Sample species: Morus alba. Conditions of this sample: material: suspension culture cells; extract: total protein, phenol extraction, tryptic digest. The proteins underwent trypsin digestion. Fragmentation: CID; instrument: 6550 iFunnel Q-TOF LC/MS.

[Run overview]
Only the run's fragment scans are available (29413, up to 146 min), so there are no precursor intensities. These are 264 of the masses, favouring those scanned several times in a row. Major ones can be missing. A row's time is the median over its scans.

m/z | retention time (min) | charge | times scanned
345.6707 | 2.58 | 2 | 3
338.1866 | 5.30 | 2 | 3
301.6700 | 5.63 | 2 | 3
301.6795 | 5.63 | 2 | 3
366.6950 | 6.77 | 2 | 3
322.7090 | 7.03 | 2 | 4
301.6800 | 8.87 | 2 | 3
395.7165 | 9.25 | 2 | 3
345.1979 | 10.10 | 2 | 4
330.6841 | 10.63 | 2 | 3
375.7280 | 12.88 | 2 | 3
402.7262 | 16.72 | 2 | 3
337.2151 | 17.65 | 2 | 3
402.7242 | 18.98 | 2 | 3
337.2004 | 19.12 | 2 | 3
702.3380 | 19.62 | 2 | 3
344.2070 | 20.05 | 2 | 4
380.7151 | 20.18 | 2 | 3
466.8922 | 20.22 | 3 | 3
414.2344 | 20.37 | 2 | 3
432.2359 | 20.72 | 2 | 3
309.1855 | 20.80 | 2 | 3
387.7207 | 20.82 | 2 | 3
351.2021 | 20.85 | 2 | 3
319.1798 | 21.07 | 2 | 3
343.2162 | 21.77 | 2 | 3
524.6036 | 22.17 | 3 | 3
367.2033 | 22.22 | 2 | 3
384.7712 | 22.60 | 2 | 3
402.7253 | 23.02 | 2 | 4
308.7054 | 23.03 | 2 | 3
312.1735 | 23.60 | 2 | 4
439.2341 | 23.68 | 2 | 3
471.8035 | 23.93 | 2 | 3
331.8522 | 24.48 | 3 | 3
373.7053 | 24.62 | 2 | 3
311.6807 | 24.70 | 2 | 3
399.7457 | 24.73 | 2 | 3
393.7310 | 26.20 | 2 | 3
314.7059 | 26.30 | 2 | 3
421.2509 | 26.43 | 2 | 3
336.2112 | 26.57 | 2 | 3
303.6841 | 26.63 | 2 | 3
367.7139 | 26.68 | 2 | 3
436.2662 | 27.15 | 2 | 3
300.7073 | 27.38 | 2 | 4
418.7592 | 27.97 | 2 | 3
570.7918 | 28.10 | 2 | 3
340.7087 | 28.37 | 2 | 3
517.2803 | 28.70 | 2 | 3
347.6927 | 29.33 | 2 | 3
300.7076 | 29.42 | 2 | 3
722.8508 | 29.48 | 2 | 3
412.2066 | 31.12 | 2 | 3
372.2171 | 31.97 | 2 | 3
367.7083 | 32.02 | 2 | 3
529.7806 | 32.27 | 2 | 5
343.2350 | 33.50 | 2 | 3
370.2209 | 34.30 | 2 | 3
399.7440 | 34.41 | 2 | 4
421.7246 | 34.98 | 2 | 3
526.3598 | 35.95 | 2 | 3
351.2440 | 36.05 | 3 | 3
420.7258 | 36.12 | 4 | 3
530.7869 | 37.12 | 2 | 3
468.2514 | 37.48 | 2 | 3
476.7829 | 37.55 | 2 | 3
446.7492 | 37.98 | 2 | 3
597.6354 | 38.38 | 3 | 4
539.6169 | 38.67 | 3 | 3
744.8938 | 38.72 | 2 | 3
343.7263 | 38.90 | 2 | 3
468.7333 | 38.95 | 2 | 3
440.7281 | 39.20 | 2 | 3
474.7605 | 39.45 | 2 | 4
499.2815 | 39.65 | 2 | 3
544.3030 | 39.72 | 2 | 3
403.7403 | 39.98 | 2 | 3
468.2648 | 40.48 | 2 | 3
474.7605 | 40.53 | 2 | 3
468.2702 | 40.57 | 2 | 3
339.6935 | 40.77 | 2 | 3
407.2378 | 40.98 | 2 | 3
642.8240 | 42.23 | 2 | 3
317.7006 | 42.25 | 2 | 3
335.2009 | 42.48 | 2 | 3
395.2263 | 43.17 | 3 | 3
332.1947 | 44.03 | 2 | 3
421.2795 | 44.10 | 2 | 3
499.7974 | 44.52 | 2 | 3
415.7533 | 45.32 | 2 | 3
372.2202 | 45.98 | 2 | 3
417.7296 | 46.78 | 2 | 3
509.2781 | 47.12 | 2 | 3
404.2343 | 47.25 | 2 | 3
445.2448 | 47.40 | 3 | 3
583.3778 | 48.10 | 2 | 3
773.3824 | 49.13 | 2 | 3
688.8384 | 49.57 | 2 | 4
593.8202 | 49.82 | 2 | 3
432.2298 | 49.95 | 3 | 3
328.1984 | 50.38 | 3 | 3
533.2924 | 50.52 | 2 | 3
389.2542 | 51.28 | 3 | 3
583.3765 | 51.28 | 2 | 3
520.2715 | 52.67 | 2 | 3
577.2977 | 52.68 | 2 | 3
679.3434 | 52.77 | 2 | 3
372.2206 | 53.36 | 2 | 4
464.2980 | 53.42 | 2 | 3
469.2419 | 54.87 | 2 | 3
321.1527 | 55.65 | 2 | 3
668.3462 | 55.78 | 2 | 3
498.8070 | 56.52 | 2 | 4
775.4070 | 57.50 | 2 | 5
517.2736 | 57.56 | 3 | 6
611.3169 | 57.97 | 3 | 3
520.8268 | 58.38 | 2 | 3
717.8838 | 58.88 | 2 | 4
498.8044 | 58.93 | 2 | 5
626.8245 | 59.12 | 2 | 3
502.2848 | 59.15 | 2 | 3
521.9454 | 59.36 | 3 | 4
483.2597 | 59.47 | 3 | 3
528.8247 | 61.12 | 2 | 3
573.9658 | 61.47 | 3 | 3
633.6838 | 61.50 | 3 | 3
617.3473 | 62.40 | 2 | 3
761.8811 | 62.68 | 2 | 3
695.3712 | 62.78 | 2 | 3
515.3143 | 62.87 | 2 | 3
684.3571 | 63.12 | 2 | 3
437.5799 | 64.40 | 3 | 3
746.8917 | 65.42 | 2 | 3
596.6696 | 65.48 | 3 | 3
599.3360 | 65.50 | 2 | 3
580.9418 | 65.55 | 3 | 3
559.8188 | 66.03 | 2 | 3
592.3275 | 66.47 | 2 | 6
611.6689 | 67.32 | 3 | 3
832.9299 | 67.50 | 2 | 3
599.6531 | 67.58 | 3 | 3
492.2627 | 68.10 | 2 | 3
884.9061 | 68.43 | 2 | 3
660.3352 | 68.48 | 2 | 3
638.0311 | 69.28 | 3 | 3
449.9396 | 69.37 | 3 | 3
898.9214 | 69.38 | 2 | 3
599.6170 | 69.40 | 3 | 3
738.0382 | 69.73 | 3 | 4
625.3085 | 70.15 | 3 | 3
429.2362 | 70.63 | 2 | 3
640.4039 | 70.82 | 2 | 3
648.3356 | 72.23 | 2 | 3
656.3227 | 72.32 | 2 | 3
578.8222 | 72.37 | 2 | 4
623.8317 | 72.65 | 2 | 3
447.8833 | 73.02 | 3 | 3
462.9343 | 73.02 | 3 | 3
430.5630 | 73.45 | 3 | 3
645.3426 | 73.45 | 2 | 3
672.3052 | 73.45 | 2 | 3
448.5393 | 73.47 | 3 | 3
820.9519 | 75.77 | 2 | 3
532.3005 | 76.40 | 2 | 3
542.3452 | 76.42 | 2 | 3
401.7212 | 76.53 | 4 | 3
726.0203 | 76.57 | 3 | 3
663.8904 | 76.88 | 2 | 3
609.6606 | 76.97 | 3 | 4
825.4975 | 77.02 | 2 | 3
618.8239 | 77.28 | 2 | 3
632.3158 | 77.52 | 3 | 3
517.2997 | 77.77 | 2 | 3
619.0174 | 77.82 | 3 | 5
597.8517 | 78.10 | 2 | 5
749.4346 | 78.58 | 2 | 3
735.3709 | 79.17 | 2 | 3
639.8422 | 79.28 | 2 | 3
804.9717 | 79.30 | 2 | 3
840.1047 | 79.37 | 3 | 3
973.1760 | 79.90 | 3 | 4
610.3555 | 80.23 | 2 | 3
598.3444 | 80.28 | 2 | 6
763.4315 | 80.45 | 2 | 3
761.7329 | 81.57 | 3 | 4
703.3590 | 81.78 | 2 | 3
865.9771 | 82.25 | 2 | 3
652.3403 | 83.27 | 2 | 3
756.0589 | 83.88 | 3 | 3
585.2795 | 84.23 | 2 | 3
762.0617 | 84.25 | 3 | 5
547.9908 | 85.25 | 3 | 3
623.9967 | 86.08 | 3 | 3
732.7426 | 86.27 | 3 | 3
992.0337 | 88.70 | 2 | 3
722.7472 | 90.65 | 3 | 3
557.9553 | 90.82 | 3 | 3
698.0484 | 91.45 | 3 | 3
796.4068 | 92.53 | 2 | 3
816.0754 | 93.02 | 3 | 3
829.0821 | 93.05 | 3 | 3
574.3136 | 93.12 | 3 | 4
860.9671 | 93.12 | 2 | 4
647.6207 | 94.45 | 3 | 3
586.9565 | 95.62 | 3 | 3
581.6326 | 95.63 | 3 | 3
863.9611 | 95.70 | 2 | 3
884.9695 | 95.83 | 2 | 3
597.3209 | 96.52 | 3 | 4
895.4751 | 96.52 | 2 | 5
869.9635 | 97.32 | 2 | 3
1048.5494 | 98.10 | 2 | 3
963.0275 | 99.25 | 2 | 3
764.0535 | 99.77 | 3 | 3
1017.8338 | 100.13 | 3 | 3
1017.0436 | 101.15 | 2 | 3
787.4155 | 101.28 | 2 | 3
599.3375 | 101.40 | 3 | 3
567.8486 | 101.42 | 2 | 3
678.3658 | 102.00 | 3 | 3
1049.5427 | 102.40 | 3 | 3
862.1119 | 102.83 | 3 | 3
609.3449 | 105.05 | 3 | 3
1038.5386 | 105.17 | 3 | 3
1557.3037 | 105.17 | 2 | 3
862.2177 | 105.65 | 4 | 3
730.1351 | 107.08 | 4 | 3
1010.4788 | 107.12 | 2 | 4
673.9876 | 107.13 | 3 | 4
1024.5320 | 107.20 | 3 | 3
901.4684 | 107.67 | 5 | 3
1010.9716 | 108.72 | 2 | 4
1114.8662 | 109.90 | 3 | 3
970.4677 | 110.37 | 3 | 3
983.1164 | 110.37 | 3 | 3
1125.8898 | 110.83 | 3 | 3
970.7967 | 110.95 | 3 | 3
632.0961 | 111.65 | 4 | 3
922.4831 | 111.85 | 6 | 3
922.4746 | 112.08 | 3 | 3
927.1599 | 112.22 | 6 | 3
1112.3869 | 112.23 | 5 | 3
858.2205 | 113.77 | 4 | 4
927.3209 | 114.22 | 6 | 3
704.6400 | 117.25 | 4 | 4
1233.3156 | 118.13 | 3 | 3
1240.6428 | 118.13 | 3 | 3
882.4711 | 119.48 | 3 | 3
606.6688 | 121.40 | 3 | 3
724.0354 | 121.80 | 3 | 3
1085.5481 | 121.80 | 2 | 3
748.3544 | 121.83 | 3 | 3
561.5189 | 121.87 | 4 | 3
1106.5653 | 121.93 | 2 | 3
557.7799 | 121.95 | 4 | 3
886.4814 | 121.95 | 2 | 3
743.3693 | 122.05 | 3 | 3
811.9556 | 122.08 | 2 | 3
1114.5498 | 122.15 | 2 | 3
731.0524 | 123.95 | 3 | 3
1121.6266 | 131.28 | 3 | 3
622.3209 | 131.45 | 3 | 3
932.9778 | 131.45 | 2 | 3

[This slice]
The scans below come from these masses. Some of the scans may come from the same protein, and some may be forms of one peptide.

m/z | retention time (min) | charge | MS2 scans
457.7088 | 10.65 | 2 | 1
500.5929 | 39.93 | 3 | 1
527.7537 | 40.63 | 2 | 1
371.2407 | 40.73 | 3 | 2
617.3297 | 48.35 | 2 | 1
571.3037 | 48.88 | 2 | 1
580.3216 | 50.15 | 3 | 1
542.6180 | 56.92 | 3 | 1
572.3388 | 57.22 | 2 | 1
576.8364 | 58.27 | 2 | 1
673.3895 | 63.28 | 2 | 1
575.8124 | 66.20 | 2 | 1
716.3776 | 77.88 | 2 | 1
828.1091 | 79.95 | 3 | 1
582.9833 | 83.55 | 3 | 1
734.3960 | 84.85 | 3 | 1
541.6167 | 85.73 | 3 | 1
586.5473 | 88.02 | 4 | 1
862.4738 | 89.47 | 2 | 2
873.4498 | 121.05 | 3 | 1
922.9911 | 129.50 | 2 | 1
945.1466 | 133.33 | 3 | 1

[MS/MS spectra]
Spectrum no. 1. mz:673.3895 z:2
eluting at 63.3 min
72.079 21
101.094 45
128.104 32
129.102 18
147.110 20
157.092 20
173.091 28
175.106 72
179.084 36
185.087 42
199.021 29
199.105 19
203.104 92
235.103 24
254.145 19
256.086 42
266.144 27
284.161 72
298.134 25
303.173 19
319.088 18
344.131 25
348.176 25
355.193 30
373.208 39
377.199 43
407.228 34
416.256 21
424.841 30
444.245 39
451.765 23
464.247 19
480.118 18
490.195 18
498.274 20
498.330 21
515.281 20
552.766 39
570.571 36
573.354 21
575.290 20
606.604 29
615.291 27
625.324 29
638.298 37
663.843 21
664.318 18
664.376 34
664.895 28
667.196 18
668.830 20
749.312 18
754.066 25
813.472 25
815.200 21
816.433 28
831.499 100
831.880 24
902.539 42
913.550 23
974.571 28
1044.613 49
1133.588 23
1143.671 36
What it could be:
- TTVAAAPLLTPYK, probability 0.99
Protein: Putative 12-oxophytodienoate reductase 11 (L484_011643, W9RQG7, Morus notabilis)
Peaks accounted for: 72.08 imm. V, 129.10 y1-H2O, 175.11 a2, 203.10 b2, 284.16 b3-H2O, 355.19 b4-H2O, 373.21 b4, 407.23 y3, 416.26 y7^2, 444.25 b5, 451.77 y8^2, 515.28 b6, 664.38 p-H2O^2, 813.47 y7-H2O, 831.50 y7, 902.54 y8, 1044.61 y10, 1143.67 y11

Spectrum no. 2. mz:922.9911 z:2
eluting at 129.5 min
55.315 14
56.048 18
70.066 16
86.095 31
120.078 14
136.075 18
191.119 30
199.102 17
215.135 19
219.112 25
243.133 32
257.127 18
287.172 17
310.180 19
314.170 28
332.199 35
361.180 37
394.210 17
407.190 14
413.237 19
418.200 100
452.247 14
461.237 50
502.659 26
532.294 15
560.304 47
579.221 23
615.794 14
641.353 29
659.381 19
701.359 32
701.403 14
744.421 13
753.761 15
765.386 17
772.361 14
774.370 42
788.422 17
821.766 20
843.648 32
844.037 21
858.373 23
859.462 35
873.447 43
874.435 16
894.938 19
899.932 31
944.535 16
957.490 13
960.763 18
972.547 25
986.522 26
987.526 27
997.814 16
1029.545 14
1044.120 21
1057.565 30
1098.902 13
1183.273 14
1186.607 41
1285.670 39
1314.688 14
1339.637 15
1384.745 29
What it could be:
- FALEVVEAIVNEIGADR, probability 0.99
Protein: Putative 12-oxophytodienoate reductase 11 (L484_011643, W9RQG7, Morus notabilis)
Peaks accounted for: 86.10 imm. L/I, 120.08 imm. F, 191.12 a2, 219.11 b2, 243.13 LE internal, 314.17 ALE internal, 332.20 b3, 361.18 y3, 413.24 ALEV internal, 418.20 y4, 461.24 b4, 560.30 b5, 641.35 b6-H2O, 659.38 b6, 774.37 y7, 788.42 b7, 859.46 b8, 873.45 y8, 972.55 b9, 986.52 y9, 987.53 y9 iso1, 1057.57 y10, 1186.61 y11, 1285.67 y12, 1314.69 b12, 1384.75 y13

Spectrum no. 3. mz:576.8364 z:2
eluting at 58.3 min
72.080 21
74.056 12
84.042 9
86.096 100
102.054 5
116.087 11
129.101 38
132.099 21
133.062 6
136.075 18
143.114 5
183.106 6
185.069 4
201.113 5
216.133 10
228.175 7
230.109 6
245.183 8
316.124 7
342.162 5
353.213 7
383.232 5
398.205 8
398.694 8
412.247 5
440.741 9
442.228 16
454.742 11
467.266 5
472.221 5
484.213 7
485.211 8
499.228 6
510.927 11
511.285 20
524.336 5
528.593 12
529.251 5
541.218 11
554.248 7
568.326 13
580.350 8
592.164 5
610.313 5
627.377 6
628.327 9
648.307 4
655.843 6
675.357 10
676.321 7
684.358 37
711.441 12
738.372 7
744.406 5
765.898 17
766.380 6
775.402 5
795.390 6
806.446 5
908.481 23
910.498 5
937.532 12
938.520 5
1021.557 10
What it could be:
- SKPEPAQGLIL, probability 0.99
Protein: Protein vip1 (L484_017758, W9RDT5, Morus notabilis)
Peaks accounted for: 86.10 imm. L/I, 102.05 imm. E, 132.10 y1, 216.13 b2, 245.18 y2, 398.21 b8^2, 442.23 b4, 454.74 b9^2, 511.29 b10^2, 568.33 p-NH3^2, 610.31 b6, 711.44 y7, 738.37 b7, 795.39 b8, 908.48 b9, 937.53 y9, 1021.56 b10

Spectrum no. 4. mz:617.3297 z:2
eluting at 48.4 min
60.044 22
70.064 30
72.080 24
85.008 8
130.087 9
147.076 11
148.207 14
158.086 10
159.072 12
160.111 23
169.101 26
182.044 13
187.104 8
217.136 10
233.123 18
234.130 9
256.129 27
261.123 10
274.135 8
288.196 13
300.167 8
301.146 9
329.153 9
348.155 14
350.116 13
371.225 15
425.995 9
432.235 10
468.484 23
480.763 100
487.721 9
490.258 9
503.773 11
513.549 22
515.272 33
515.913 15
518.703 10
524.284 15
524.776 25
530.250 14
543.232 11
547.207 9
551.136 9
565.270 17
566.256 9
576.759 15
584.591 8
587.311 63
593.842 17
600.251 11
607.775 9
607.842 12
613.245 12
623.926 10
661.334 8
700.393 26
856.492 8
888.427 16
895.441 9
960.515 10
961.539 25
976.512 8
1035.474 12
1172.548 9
What it could be:
- VSSPYLPESVR, probability 0.99
Protein: AD domain-containing protein (L484_027823, W9RCY8, Morus notabilis)
Peaks accounted for: 60.04 imm. S, 70.06 imm. P, 72.08 imm. V, 187.10 b2, 256.13 b3-H2O, 274.14 b3, 348.16 SPY internal, 432.24 y7^2, 480.76 y8^2, 490.26 y4, 515.27 y9-H2O^2, 524.28 y9^2, 587.31 y5, 700.39 y6, 960.52 y8

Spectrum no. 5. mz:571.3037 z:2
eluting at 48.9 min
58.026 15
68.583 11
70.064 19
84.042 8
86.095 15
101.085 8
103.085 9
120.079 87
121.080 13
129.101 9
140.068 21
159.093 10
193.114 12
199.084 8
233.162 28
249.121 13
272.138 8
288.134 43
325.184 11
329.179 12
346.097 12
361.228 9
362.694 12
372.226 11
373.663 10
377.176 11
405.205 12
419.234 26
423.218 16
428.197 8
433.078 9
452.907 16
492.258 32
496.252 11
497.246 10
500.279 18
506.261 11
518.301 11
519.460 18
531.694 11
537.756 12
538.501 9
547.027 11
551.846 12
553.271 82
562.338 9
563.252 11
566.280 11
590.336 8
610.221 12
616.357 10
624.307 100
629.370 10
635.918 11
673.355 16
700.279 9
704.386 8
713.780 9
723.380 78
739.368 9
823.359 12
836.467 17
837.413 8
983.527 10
What it could be:
- GTFIVAGGYTR, probability 0.99
Protein: Putative 12-oxophytodienoate reductase 11 (L484_011643, W9RQG7, Morus notabilis)
Peaks accounted for: 86.10 imm. L/I, 120.08 imm. F, 288.13 b3-H2O, 419.23 b4, 496.25 y4, 500.28 b5-H2O, 518.30 b5, 553.27 y5, 624.31 y6, 723.38 y7, 836.47 y8, 983.53 y9

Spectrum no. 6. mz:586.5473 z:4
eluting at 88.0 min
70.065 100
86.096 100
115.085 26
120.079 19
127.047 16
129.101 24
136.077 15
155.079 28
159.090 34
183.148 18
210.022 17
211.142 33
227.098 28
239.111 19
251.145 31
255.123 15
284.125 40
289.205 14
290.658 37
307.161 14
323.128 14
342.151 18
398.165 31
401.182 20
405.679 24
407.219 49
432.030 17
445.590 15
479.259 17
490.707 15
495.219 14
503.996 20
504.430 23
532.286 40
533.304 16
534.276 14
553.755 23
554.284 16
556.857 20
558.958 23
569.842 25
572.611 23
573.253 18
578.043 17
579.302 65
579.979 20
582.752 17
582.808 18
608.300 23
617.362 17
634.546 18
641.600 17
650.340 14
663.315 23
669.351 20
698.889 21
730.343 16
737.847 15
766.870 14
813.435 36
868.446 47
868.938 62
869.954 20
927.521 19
What it could be:
- GPENPIPQNWFHLPIAYHGR, probability 0.90
Protein: Fumarylacetoacetase (L484_013629, W9QM42, Morus notabilis)
Peaks accounted for: 70.07 imm. P, 86.10 imm. L/I, 120.08 imm. F, 136.08 imm. Y, 155.08 b2, 159.09 imm. W, 284.13 b3, 398.17 b4, 407.22 y7^2, 495.22 b5, 532.29 y9^2, 579.30 y14^3, 608.30 b6, 813.44 y7, 868.45 y14^2

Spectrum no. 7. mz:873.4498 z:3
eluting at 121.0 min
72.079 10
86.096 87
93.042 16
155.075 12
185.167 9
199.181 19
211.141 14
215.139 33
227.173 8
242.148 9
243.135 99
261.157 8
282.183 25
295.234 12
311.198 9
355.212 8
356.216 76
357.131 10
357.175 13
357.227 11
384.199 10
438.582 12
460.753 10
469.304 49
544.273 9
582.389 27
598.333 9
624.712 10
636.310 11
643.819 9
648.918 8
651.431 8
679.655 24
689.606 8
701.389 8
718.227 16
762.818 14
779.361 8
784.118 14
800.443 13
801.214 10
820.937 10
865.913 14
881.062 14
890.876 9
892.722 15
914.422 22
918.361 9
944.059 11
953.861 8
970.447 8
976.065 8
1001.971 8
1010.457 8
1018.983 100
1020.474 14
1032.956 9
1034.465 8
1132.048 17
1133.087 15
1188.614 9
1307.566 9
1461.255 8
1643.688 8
What it could be:
- IELLLPIAIGDYTDFFSSMHHAK, probability 0.90
Protein: Fumarylacetoacetase (L484_013629, W9QM42, Morus notabilis)
Peaks accounted for: 86.10 imm. L/I, 215.14 a2, 243.14 b2, 282.18 PIA internal, 355.21 y3, 356.22 b3, 469.30 b4, 582.39 b5, 779.36 y7-H2O, 970.45 y17^2, 1010.46 y18-NH3^2, 1018.98 y18^2, 1132.05 y20^2, 1188.61 y21^2, 1307.57 y11

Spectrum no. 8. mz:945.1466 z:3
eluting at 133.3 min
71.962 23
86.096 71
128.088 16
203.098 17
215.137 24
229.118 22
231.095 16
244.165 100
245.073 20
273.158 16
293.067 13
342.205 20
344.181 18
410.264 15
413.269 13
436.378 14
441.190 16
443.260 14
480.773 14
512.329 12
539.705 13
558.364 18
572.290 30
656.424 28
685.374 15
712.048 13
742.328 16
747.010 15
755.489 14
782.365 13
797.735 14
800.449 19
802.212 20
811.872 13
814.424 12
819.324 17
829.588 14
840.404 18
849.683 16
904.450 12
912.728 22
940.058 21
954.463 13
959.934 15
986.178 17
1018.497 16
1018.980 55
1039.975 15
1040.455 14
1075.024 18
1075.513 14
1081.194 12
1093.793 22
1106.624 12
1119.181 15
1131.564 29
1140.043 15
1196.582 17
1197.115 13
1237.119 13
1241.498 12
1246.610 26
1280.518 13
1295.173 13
What it could be:
- LDITELLEDLDAEEDENVVVTLVPK, carrying a sodium ion in place of a proton (+21.982 Da) at an undetermined site, probability 0.40
Protein: Polyphenol oxidase (L484_012131, W9RDC2, Morus notabilis), if the peptide is right
Peaks accounted for: 86.10 imm. L/I, 229.12 b2, 244.17 y2, 342.21 b3, 344.18 ITE internal, 572.29 b5, 656.42 y6, 685.37 b6, 755.49 y7, 1018.50 y18^2, 1075.02 y19^2, 1131.56 y20^2, 1246.61 y22^2

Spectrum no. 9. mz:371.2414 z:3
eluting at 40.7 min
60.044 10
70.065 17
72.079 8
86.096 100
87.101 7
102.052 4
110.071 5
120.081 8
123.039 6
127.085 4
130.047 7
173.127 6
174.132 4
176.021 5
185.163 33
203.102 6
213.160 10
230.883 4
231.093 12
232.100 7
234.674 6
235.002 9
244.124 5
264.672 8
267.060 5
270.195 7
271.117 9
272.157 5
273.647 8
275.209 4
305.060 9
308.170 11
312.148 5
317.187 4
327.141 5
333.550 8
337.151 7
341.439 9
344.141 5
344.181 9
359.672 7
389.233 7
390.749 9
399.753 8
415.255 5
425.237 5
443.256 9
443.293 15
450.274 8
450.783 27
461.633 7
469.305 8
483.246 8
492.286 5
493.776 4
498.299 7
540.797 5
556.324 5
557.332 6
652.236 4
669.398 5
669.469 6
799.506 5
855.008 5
What it could be:
- IVTEILPAKK, probability 0.95
Protein: a variant or close relative of peptide-methionine (S)-S-oxide reductase (L484_018939, W9RJD5, Morus notabilis)
Peaks accounted for: 70.07 imm. P, 72.08 imm. V, 86.10 imm. L/I, 87.10 imm. L/I iso1, 185.16 a2, 213.16 b2, 275.21 y2, 344.18 TEI internal, 390.75 y7-H2O^2, 399.75 y7^2, 415.26 a4, 425.24 b4-H2O, 443.26 b4, 443.29 y4, 450.27 y8^2, 556.32 b5, 669.47 y6

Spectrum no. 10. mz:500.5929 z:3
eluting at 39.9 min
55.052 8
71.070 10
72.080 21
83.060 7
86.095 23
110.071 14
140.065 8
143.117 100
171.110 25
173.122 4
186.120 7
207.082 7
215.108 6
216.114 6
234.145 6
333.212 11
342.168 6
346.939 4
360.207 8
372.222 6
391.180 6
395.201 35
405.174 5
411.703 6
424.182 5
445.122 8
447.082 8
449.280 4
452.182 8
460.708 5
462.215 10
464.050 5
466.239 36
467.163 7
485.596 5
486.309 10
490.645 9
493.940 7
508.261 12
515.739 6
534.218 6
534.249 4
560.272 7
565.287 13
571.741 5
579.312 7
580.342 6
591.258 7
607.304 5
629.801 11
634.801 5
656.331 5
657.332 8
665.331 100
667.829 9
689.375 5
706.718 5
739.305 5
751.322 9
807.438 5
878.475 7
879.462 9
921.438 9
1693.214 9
What it could be:
- AVAENHADLIAYGR, probability 0.99
Protein: Putative 12-oxophytodienoate reductase 11 (L484_011643, W9RQG7, Morus notabilis)
Peaks accounted for: 72.08 imm. V, 86.10 imm. L/I, 110.07 imm. H, 143.12 a2, 171.11 b2, 395.20 y3, 466.24 y4, 508.26 y9^2, 565.29 y10^2, 579.31 y5, 629.80 y11^2, 656.33 y12-H2O^2, 665.33 y12^2, 807.44 y7, 878.48 y8, 921.44 b9

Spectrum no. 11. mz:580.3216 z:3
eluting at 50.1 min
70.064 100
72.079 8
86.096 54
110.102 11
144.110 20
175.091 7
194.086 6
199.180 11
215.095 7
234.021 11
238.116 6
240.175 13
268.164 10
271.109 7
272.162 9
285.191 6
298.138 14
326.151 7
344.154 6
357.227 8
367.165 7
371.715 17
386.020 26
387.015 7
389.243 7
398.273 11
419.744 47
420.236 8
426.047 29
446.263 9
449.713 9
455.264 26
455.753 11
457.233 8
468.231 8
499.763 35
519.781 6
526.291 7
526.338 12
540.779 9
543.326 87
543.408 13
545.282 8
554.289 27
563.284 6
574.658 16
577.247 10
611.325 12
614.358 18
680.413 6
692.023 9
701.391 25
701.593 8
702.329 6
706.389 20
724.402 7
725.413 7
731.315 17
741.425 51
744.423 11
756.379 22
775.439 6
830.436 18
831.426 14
What it could be: unidentified

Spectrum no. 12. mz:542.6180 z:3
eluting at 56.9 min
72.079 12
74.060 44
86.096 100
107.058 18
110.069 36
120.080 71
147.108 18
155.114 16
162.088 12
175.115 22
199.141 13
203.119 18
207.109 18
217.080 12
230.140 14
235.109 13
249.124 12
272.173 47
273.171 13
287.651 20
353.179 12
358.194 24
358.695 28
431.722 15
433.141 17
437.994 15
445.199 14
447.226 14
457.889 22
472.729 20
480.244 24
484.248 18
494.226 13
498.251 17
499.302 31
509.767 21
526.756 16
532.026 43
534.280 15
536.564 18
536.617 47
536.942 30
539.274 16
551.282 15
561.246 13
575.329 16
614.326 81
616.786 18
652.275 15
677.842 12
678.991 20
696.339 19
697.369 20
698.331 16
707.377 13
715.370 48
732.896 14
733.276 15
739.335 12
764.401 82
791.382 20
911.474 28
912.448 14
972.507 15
What it could be:
- GIAHITGGGFTDNIPR, probability 0.90
Protein: phosphoribosylformylglycinamidine cyclo-ligase (L484_004901, W9R3S0, Morus notabilis)
Peaks accounted for: 74.06 imm. T, 86.10 imm. L/I, 110.07 imm. H, 120.08 imm. F, 217.08 TD internal, 249.12 FT internal, 272.17 y2, 358.19 y6^2, 431.72 y7^2, 447.23 b10-H2O^2, 499.30 y4, 536.62 p-H2O^3, 536.94 p-NH3^3, 575.33 b6-H2O, 614.33 y5, 677.84 b14^2, 697.37 y6-H2O, 707.38 b8, 715.37 y6, 764.40 b9, 911.47 b10

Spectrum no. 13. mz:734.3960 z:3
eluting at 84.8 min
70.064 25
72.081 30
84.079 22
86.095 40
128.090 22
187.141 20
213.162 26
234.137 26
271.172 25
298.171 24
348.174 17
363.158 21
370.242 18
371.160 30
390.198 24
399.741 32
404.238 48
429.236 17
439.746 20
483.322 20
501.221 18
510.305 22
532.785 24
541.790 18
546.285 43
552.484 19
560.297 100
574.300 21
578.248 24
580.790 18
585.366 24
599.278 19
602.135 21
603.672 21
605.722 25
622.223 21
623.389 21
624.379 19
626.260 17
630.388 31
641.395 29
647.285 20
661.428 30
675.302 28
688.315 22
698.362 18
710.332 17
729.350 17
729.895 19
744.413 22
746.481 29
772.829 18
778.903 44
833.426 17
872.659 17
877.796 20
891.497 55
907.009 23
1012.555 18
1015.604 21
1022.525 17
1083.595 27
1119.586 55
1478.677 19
What it could be:
- K[Carbamyl]VVISAPSADAPMFVVGVNEK, probability 0.85
Protein: Glyceraldehyde-3-phosphate dehydrogenase (L484_023933, W9R0D7, Morus notabilis)
Peaks accounted for: 70.06 imm. P, 72.08 imm. V, 84.08 imm. K-NH3, 86.10 imm. L/I, 271.17 b2, 370.24 b3, 390.20 y3, 404.24 b8-H2O^2, 483.32 b4, 532.79 b11-H2O^2, 541.79 b11^2, 546.29 y5, 560.30 y10^2, 574.30 PMFVV internal, 623.39 b6-H2O, 624.38 b6-NH3, 641.40 b6, 744.41 y7, 778.90 b15^2, 891.50 y8, 1022.53 y9, 1119.59 y10

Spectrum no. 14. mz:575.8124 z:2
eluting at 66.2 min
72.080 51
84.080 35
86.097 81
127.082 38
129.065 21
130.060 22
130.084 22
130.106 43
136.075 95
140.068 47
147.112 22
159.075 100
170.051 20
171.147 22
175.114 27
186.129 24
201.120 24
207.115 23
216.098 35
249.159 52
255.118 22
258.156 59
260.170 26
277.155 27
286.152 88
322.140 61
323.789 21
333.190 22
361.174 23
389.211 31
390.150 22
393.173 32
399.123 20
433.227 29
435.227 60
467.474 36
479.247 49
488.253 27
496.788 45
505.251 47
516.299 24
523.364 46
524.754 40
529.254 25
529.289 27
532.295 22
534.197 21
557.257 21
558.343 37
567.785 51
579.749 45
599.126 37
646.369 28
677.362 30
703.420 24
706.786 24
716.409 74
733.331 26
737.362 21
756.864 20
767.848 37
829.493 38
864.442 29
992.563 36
What it could be:
- SAYIALQAWK, probability 0.90
Protein: Cell wall hydroxyproline-rich glycoprotein (L484_020837, W9QGU8, Morus notabilis)
Peaks accounted for: 84.08 imm. K-NH3, 86.10 imm. L/I, 130.08 y1-NH3, 136.08 imm. Y, 147.11 y1, 159.08 b2, 322.14 b3, 333.19 y2, 435.23 b4, 488.25 b5-H2O, 496.79 y8^2, 532.30 y4, 716.41 y6, 829.49 y7, 992.56 y8

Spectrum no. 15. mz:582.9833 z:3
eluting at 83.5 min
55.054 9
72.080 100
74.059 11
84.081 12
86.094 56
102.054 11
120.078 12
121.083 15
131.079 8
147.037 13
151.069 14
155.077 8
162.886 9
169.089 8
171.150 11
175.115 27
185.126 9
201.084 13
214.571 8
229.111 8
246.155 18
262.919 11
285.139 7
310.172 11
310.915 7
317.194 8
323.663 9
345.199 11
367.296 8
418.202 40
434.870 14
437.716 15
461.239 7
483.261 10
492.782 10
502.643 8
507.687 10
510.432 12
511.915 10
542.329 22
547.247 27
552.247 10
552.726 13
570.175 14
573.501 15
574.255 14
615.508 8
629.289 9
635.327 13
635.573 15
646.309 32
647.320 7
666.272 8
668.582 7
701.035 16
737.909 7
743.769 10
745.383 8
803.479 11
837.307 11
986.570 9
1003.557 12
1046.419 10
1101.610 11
What it could be:
- K[Methyl]SVNVFLAEVVEGDAR, probability 0.80
Protein: Universal stress protein A-like protein (L484_001248, W9SMU1, Morus notabilis), if the peptide is right
Peaks accounted for: 72.08 imm. V, 86.09 imm. L/I, 102.05 imm. E, 120.08 imm. F, 185.13 LA internal, 201.08 AE internal, 246.16 y2, 323.66 y6^2, 345.20 b6^2, 418.20 y4, 437.72 y8^2, 461.24 FLAE internal, 492.78 b9-H2O^2, 542.33 b5, 547.25 y5, 629.29 y6-NH3, 646.31 y6, 745.38 y7, 1101.61 b10

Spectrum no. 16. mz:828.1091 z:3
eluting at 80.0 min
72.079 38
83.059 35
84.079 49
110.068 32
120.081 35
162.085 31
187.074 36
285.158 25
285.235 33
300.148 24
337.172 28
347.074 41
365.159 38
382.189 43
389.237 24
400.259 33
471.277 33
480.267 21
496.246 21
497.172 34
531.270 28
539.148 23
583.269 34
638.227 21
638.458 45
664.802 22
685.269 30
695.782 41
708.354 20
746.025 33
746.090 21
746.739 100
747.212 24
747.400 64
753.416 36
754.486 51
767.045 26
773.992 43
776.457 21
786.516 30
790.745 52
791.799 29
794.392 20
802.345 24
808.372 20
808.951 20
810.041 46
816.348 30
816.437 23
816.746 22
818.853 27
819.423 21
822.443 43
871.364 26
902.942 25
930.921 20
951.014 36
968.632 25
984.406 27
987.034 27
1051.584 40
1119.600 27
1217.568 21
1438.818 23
What it could be:
- LMHEAGYEIGNLDATLILQRPK, probability 0.90
Protein: 2-C-methyl-D-erythritol 2,4-cyclodiphosphate synthase (L484_006708, W9SB94, Morus notabilis)
Peaks accounted for: 84.08 imm. K-NH3, 110.07 imm. H, 382.19 b3, 400.26 y3, 664.80 b12^2, 754.49 y6, 776.46 y14^2, 802.35 b7, 808.37 b15^2, 822.44 p-NH3^3, 951.01 y17^2, 968.63 y8, 1119.60 y20^2, 1438.82 y13

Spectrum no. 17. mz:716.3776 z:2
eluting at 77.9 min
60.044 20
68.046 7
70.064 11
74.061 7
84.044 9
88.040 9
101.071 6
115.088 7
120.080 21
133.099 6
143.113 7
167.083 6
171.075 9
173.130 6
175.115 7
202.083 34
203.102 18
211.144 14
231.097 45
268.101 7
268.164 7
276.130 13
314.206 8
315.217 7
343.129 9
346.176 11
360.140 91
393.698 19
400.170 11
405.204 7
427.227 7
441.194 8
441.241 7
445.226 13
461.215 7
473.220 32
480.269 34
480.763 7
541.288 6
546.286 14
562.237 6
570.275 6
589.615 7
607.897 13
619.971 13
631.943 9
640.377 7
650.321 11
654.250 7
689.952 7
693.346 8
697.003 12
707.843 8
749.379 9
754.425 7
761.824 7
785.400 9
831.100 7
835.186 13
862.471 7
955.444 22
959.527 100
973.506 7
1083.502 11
What it could be:
- TEEIPLVVNDFR, probability 0.99
Protein: Putative 12-oxophytodienoate reductase 11 (L484_011643, W9RQG7, Morus notabilis)
Peaks accounted for: 70.06 imm. P, 74.06 a1, 84.04 imm. E-H2O, 88.04 imm. D, 120.08 imm. F, 203.10 a2, 211.14 IP internal, 231.10 b2, 360.14 b3, 445.23 a4, 473.22 b4, 480.27 y8^2, 570.28 b5, 650.32 y5, 749.38 y6, 862.47 y7, 959.53 y8

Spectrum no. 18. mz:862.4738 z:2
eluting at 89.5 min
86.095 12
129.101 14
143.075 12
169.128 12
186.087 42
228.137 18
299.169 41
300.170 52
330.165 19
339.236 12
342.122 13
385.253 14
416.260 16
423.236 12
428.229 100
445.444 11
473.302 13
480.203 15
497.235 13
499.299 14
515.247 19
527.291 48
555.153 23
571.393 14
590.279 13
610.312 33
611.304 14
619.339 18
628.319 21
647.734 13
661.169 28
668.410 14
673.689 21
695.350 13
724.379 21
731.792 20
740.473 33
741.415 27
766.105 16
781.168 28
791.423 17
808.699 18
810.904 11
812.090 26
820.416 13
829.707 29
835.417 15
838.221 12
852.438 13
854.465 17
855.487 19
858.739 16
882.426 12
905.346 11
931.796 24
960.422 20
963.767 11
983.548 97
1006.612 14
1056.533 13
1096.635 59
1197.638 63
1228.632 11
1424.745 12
What it could be:
- ANLSELLGADPAVVNLK, probability 0.90
Protein: 2-C-methyl-D-erythritol 2,4-cyclodiphosphate synthase (L484_006708, W9SB94, Morus notabilis)
Peaks accounted for: 86.10 imm. L/I, 129.10 y1-H2O, 186.09 b2, 299.17 b3, 330.17 LSE internal, 473.30 y4, 497.24 b5-H2O, 515.25 b5, 610.31 b6-H2O, 611.30 b6-NH3, 628.32 b6, 724.38 b7-NH3, 740.47 y7, 741.42 b7, 852.44 b9-NH3, 855.49 y8, 983.55 y10, 1096.64 y11

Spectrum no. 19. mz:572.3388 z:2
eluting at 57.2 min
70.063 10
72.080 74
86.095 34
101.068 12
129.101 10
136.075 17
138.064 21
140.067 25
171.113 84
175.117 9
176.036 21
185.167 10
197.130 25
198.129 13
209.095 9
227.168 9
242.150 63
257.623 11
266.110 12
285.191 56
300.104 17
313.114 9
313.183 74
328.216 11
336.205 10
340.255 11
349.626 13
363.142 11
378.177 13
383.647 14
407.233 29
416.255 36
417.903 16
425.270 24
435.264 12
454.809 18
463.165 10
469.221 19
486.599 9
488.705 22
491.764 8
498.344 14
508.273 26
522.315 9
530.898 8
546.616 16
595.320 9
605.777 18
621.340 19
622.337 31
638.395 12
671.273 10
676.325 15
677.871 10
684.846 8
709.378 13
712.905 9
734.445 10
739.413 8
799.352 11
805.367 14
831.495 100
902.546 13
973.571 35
Against scan 1, the neutral mass is about 202.10 Da lighter. Shared peaks include that scan's y3, y7, y7^2 and y8. Moved by the same mass: scan 1's b4 to 171.11 (b2 here), b5 to 242.15 (b3 here), b6 to 313.18 (b4 here).
What it could be:
- VAAAPLLTPYK, probability 0.98
Protein: Putative 12-oxophytodienoate reductase 11 (L484_011643, W9RQG7, Morus notabilis)
Peaks accounted for: 70.06 imm. P, 72.08 imm. V, 86.10 imm. L/I, 129.10 y1-H2O, 136.08 imm. Y, 171.11 b2, 242.15 b3, 285.19 a4, 313.18 b4, 407.23 y3, 416.26 y7^2, 508.27 y4, 734.45 y6, 831.50 y7, 902.55 y8, 973.57 y9

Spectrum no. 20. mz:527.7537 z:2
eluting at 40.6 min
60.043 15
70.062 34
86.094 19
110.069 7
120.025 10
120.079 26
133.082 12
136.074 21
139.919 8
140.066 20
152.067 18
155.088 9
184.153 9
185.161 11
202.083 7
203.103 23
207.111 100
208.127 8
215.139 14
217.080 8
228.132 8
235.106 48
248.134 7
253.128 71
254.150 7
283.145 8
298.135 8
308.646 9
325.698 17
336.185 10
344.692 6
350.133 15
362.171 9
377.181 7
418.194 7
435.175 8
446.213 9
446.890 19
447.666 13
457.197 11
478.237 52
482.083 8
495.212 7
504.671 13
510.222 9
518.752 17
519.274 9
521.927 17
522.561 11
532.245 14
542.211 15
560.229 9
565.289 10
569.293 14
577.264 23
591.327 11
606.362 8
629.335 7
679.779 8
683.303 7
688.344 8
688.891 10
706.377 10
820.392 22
What it could be:
- SFDNLPQPH, probability 0.95
Protein: Putative 12-oxophytodienoate reductase 11 (L484_011643, W9RQG7, Morus notabilis)
Peaks accounted for: 60.04 a1, 70.06 imm. P, 86.09 imm. L/I, 110.07 imm. H, 120.08 imm. F, 207.11 a2, 228.13 NL internal, 235.11 b2, 253.13 y2, 350.13 b3, 478.24 y4, 518.75 p-H2O^2, 560.23 b5-NH3, 577.26 b5, 591.33 y5, 688.34 y6-NH3, 820.39 y7

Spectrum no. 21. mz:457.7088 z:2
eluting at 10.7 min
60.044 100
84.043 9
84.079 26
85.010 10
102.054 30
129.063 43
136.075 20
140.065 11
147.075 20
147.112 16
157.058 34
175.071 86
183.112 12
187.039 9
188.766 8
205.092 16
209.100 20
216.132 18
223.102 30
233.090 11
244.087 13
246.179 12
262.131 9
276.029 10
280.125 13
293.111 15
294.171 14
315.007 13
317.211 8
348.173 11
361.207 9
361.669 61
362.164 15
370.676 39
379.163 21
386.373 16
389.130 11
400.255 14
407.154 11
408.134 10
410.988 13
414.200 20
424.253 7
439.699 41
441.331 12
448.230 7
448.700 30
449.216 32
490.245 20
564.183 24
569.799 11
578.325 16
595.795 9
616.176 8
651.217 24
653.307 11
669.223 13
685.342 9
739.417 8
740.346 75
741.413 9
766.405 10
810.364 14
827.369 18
What it could be:
- SSSYEDVK, probability 0.99
Protein: Glyceraldehyde-3-phosphate dehydrogenase (L484_023933, W9R0D7, Morus notabilis)
Peaks accounted for: 60.04 a1, 84.04 imm. E-H2O, 102.05 imm. E, 136.08 imm. Y, 147.08 a2, 147.11 y1, 157.06 b2-H2O, 175.07 b2, 246.18 y2, 293.11 YE internal, 361.21 y3, 361.67 y6-H2O^2, 362.16 y6-NH3^2, 370.68 y6^2, 407.15 b4-H2O, 414.20 y7^2, 448.70 p-H2O^2, 490.25 y4, 651.22 b6-H2O, 653.31 y5, 740.35 y6, 810.36 y7-NH3, 827.37 y7

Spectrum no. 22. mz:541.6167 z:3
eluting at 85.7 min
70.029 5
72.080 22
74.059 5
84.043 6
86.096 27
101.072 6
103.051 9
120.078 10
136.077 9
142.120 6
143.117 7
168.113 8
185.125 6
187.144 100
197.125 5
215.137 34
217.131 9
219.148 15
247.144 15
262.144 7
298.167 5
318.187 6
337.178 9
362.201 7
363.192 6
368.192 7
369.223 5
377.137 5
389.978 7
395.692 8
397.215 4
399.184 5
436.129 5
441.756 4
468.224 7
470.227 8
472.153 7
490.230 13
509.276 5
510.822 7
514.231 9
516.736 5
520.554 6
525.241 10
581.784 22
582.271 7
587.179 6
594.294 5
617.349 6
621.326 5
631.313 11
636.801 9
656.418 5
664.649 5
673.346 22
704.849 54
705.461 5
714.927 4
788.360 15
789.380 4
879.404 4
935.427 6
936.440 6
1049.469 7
What it could be:
- TLFVINFDPYHTR, probability 0.99
Protein: Arginine/serine-rich-splicing factor RSP40 (L484_015733, W9S7E2, Morus notabilis)
Peaks accounted for: 72.08 imm. V, 74.06 a1, 86.10 imm. L/I, 120.08 imm. F, 136.08 imm. Y, 187.14 a2, 197.13 b2-H2O, 215.14 b2, 219.15 FV-CO internal, 247.14 FV internal, 337.18 y5^2, 362.20 b3, 468.22 y7^2, 516.74 y8-NH3^2, 525.24 y8^2, 581.78 y9^2, 631.31 y10^2, 673.35 y5, 704.85 y11^2, 788.36 y6, 935.43 y7, 1049.47 y8

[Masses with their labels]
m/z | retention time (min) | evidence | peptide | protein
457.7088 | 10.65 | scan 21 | SSSYEDVK | Glyceraldehyde-3-phosphate dehydrogenase (W9R0D7)
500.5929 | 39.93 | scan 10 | AVAENHADLIAYGR | Putative 12-oxophytodienoate reductase 11 (W9RQG7)
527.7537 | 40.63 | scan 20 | SFDNLPQPH | Putative 12-oxophytodienoate reductase 11 (W9RQG7)
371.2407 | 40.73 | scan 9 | IVTEILPAKK | a variant or close relative of peptide-methionine (S)-S-oxide reductase (W9RJD5)
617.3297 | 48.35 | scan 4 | VSSPYLPESVR | AD domain-containing protein (W9RCY8)
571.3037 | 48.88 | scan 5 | GTFIVAGGYTR | Putative 12-oxophytodienoate reductase 11 (W9RQG7)
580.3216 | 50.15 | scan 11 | not assigned | -
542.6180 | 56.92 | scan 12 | GIAHITGGGFTDNIPR | phosphoribosylformylglycinamidine cyclo-ligase (W9R3S0)
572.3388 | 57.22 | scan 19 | VAAAPLLTPYK | Putative 12-oxophytodienoate reductase 11 (W9RQG7)
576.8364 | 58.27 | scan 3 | SKPEPAQGLIL | Protein vip1 (W9RDT5)
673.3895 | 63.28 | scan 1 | TTVAAAPLLTPYK | Putative 12-oxophytodienoate reductase 11 (W9RQG7)
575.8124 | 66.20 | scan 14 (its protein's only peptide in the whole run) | SAYIALQAWK | Cell wall hydroxyproline-rich glycoprotein (W9QGU8) (rests on one peptide)
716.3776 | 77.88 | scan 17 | TEEIPLVVNDFR | Putative 12-oxophytodienoate reductase 11 (W9RQG7)
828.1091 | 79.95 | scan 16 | LMHEAGYEIGNLDATLILQRPK | 2-C-methyl-D-erythritol 2,4-cyclodiphosphate synthase (W9SB94)
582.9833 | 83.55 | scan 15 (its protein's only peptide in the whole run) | K[Methyl]SVNVFLAEVVEGDAR (uncertain) | Universal stress protein A-like protein (W9SMU1), if the peptide is right (rests on one peptide)
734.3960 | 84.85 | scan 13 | K[Carbamyl]VVISAPSADAPMFVVGVNEK | Glyceraldehyde-3-phosphate dehydrogenase (W9R0D7)
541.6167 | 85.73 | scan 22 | TLFVINFDPYHTR | Arginine/serine-rich-splicing factor RSP40 (W9S7E2)
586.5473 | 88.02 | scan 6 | GPENPIPQNWFHLPIAYHGR | Fumarylacetoacetase (W9QM42)
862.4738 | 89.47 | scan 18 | ANLSELLGADPAVVNLK | 2-C-methyl-D-erythritol 2,4-cyclodiphosphate synthase (W9SB94)
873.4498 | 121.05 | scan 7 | IELLLPIAIGDYTDFFSSMHHAK | Fumarylacetoacetase (W9QM42)
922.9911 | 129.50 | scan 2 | FALEVVEAIVNEIGADR | Putative 12-oxophytodienoate reductase 11 (W9RQG7)
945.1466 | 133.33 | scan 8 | LDITELLEDLDAEEDENVVVTLVPK + a sodium ion in place of a proton (+21.982 Da) (site open) (only a guess) | Polyphenol oxidase (W9RDC2), if the peptide is right

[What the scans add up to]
- Scans 1, 2, 5, 10, 17, 19 and 20: 7 peptides of Putative 12-oxophytodienoate reductase 11 (L484_011643, W9RQG7, Morus notabilis). These scans cover residues 23-35, 55-63, 173-184, 233-249, 316-326 and 332-345 of its 390 residues.
- Scans 6 and 7: 2 peptides of Fumarylacetoacetase (L484_013629, W9QM42, Morus notabilis). These scans cover residues 125-147 and 155-174 of its 428 residues.
- Scans 13 and 21: 2 peptides of Glyceraldehyde-3-phosphate dehydrogenase (L484_023933, W9R0D7, Morus notabilis). These scans cover residues 219-239 and 353-360 of its 440 residues.
- Scans 16 and 18: 2 peptides of 2-C-methyl-D-erythritol 2,4-cyclodiphosphate synthase (L484_006708, W9SB94, Morus notabilis). These scans cover residues 170-191 and 201-217 of its 244 residues.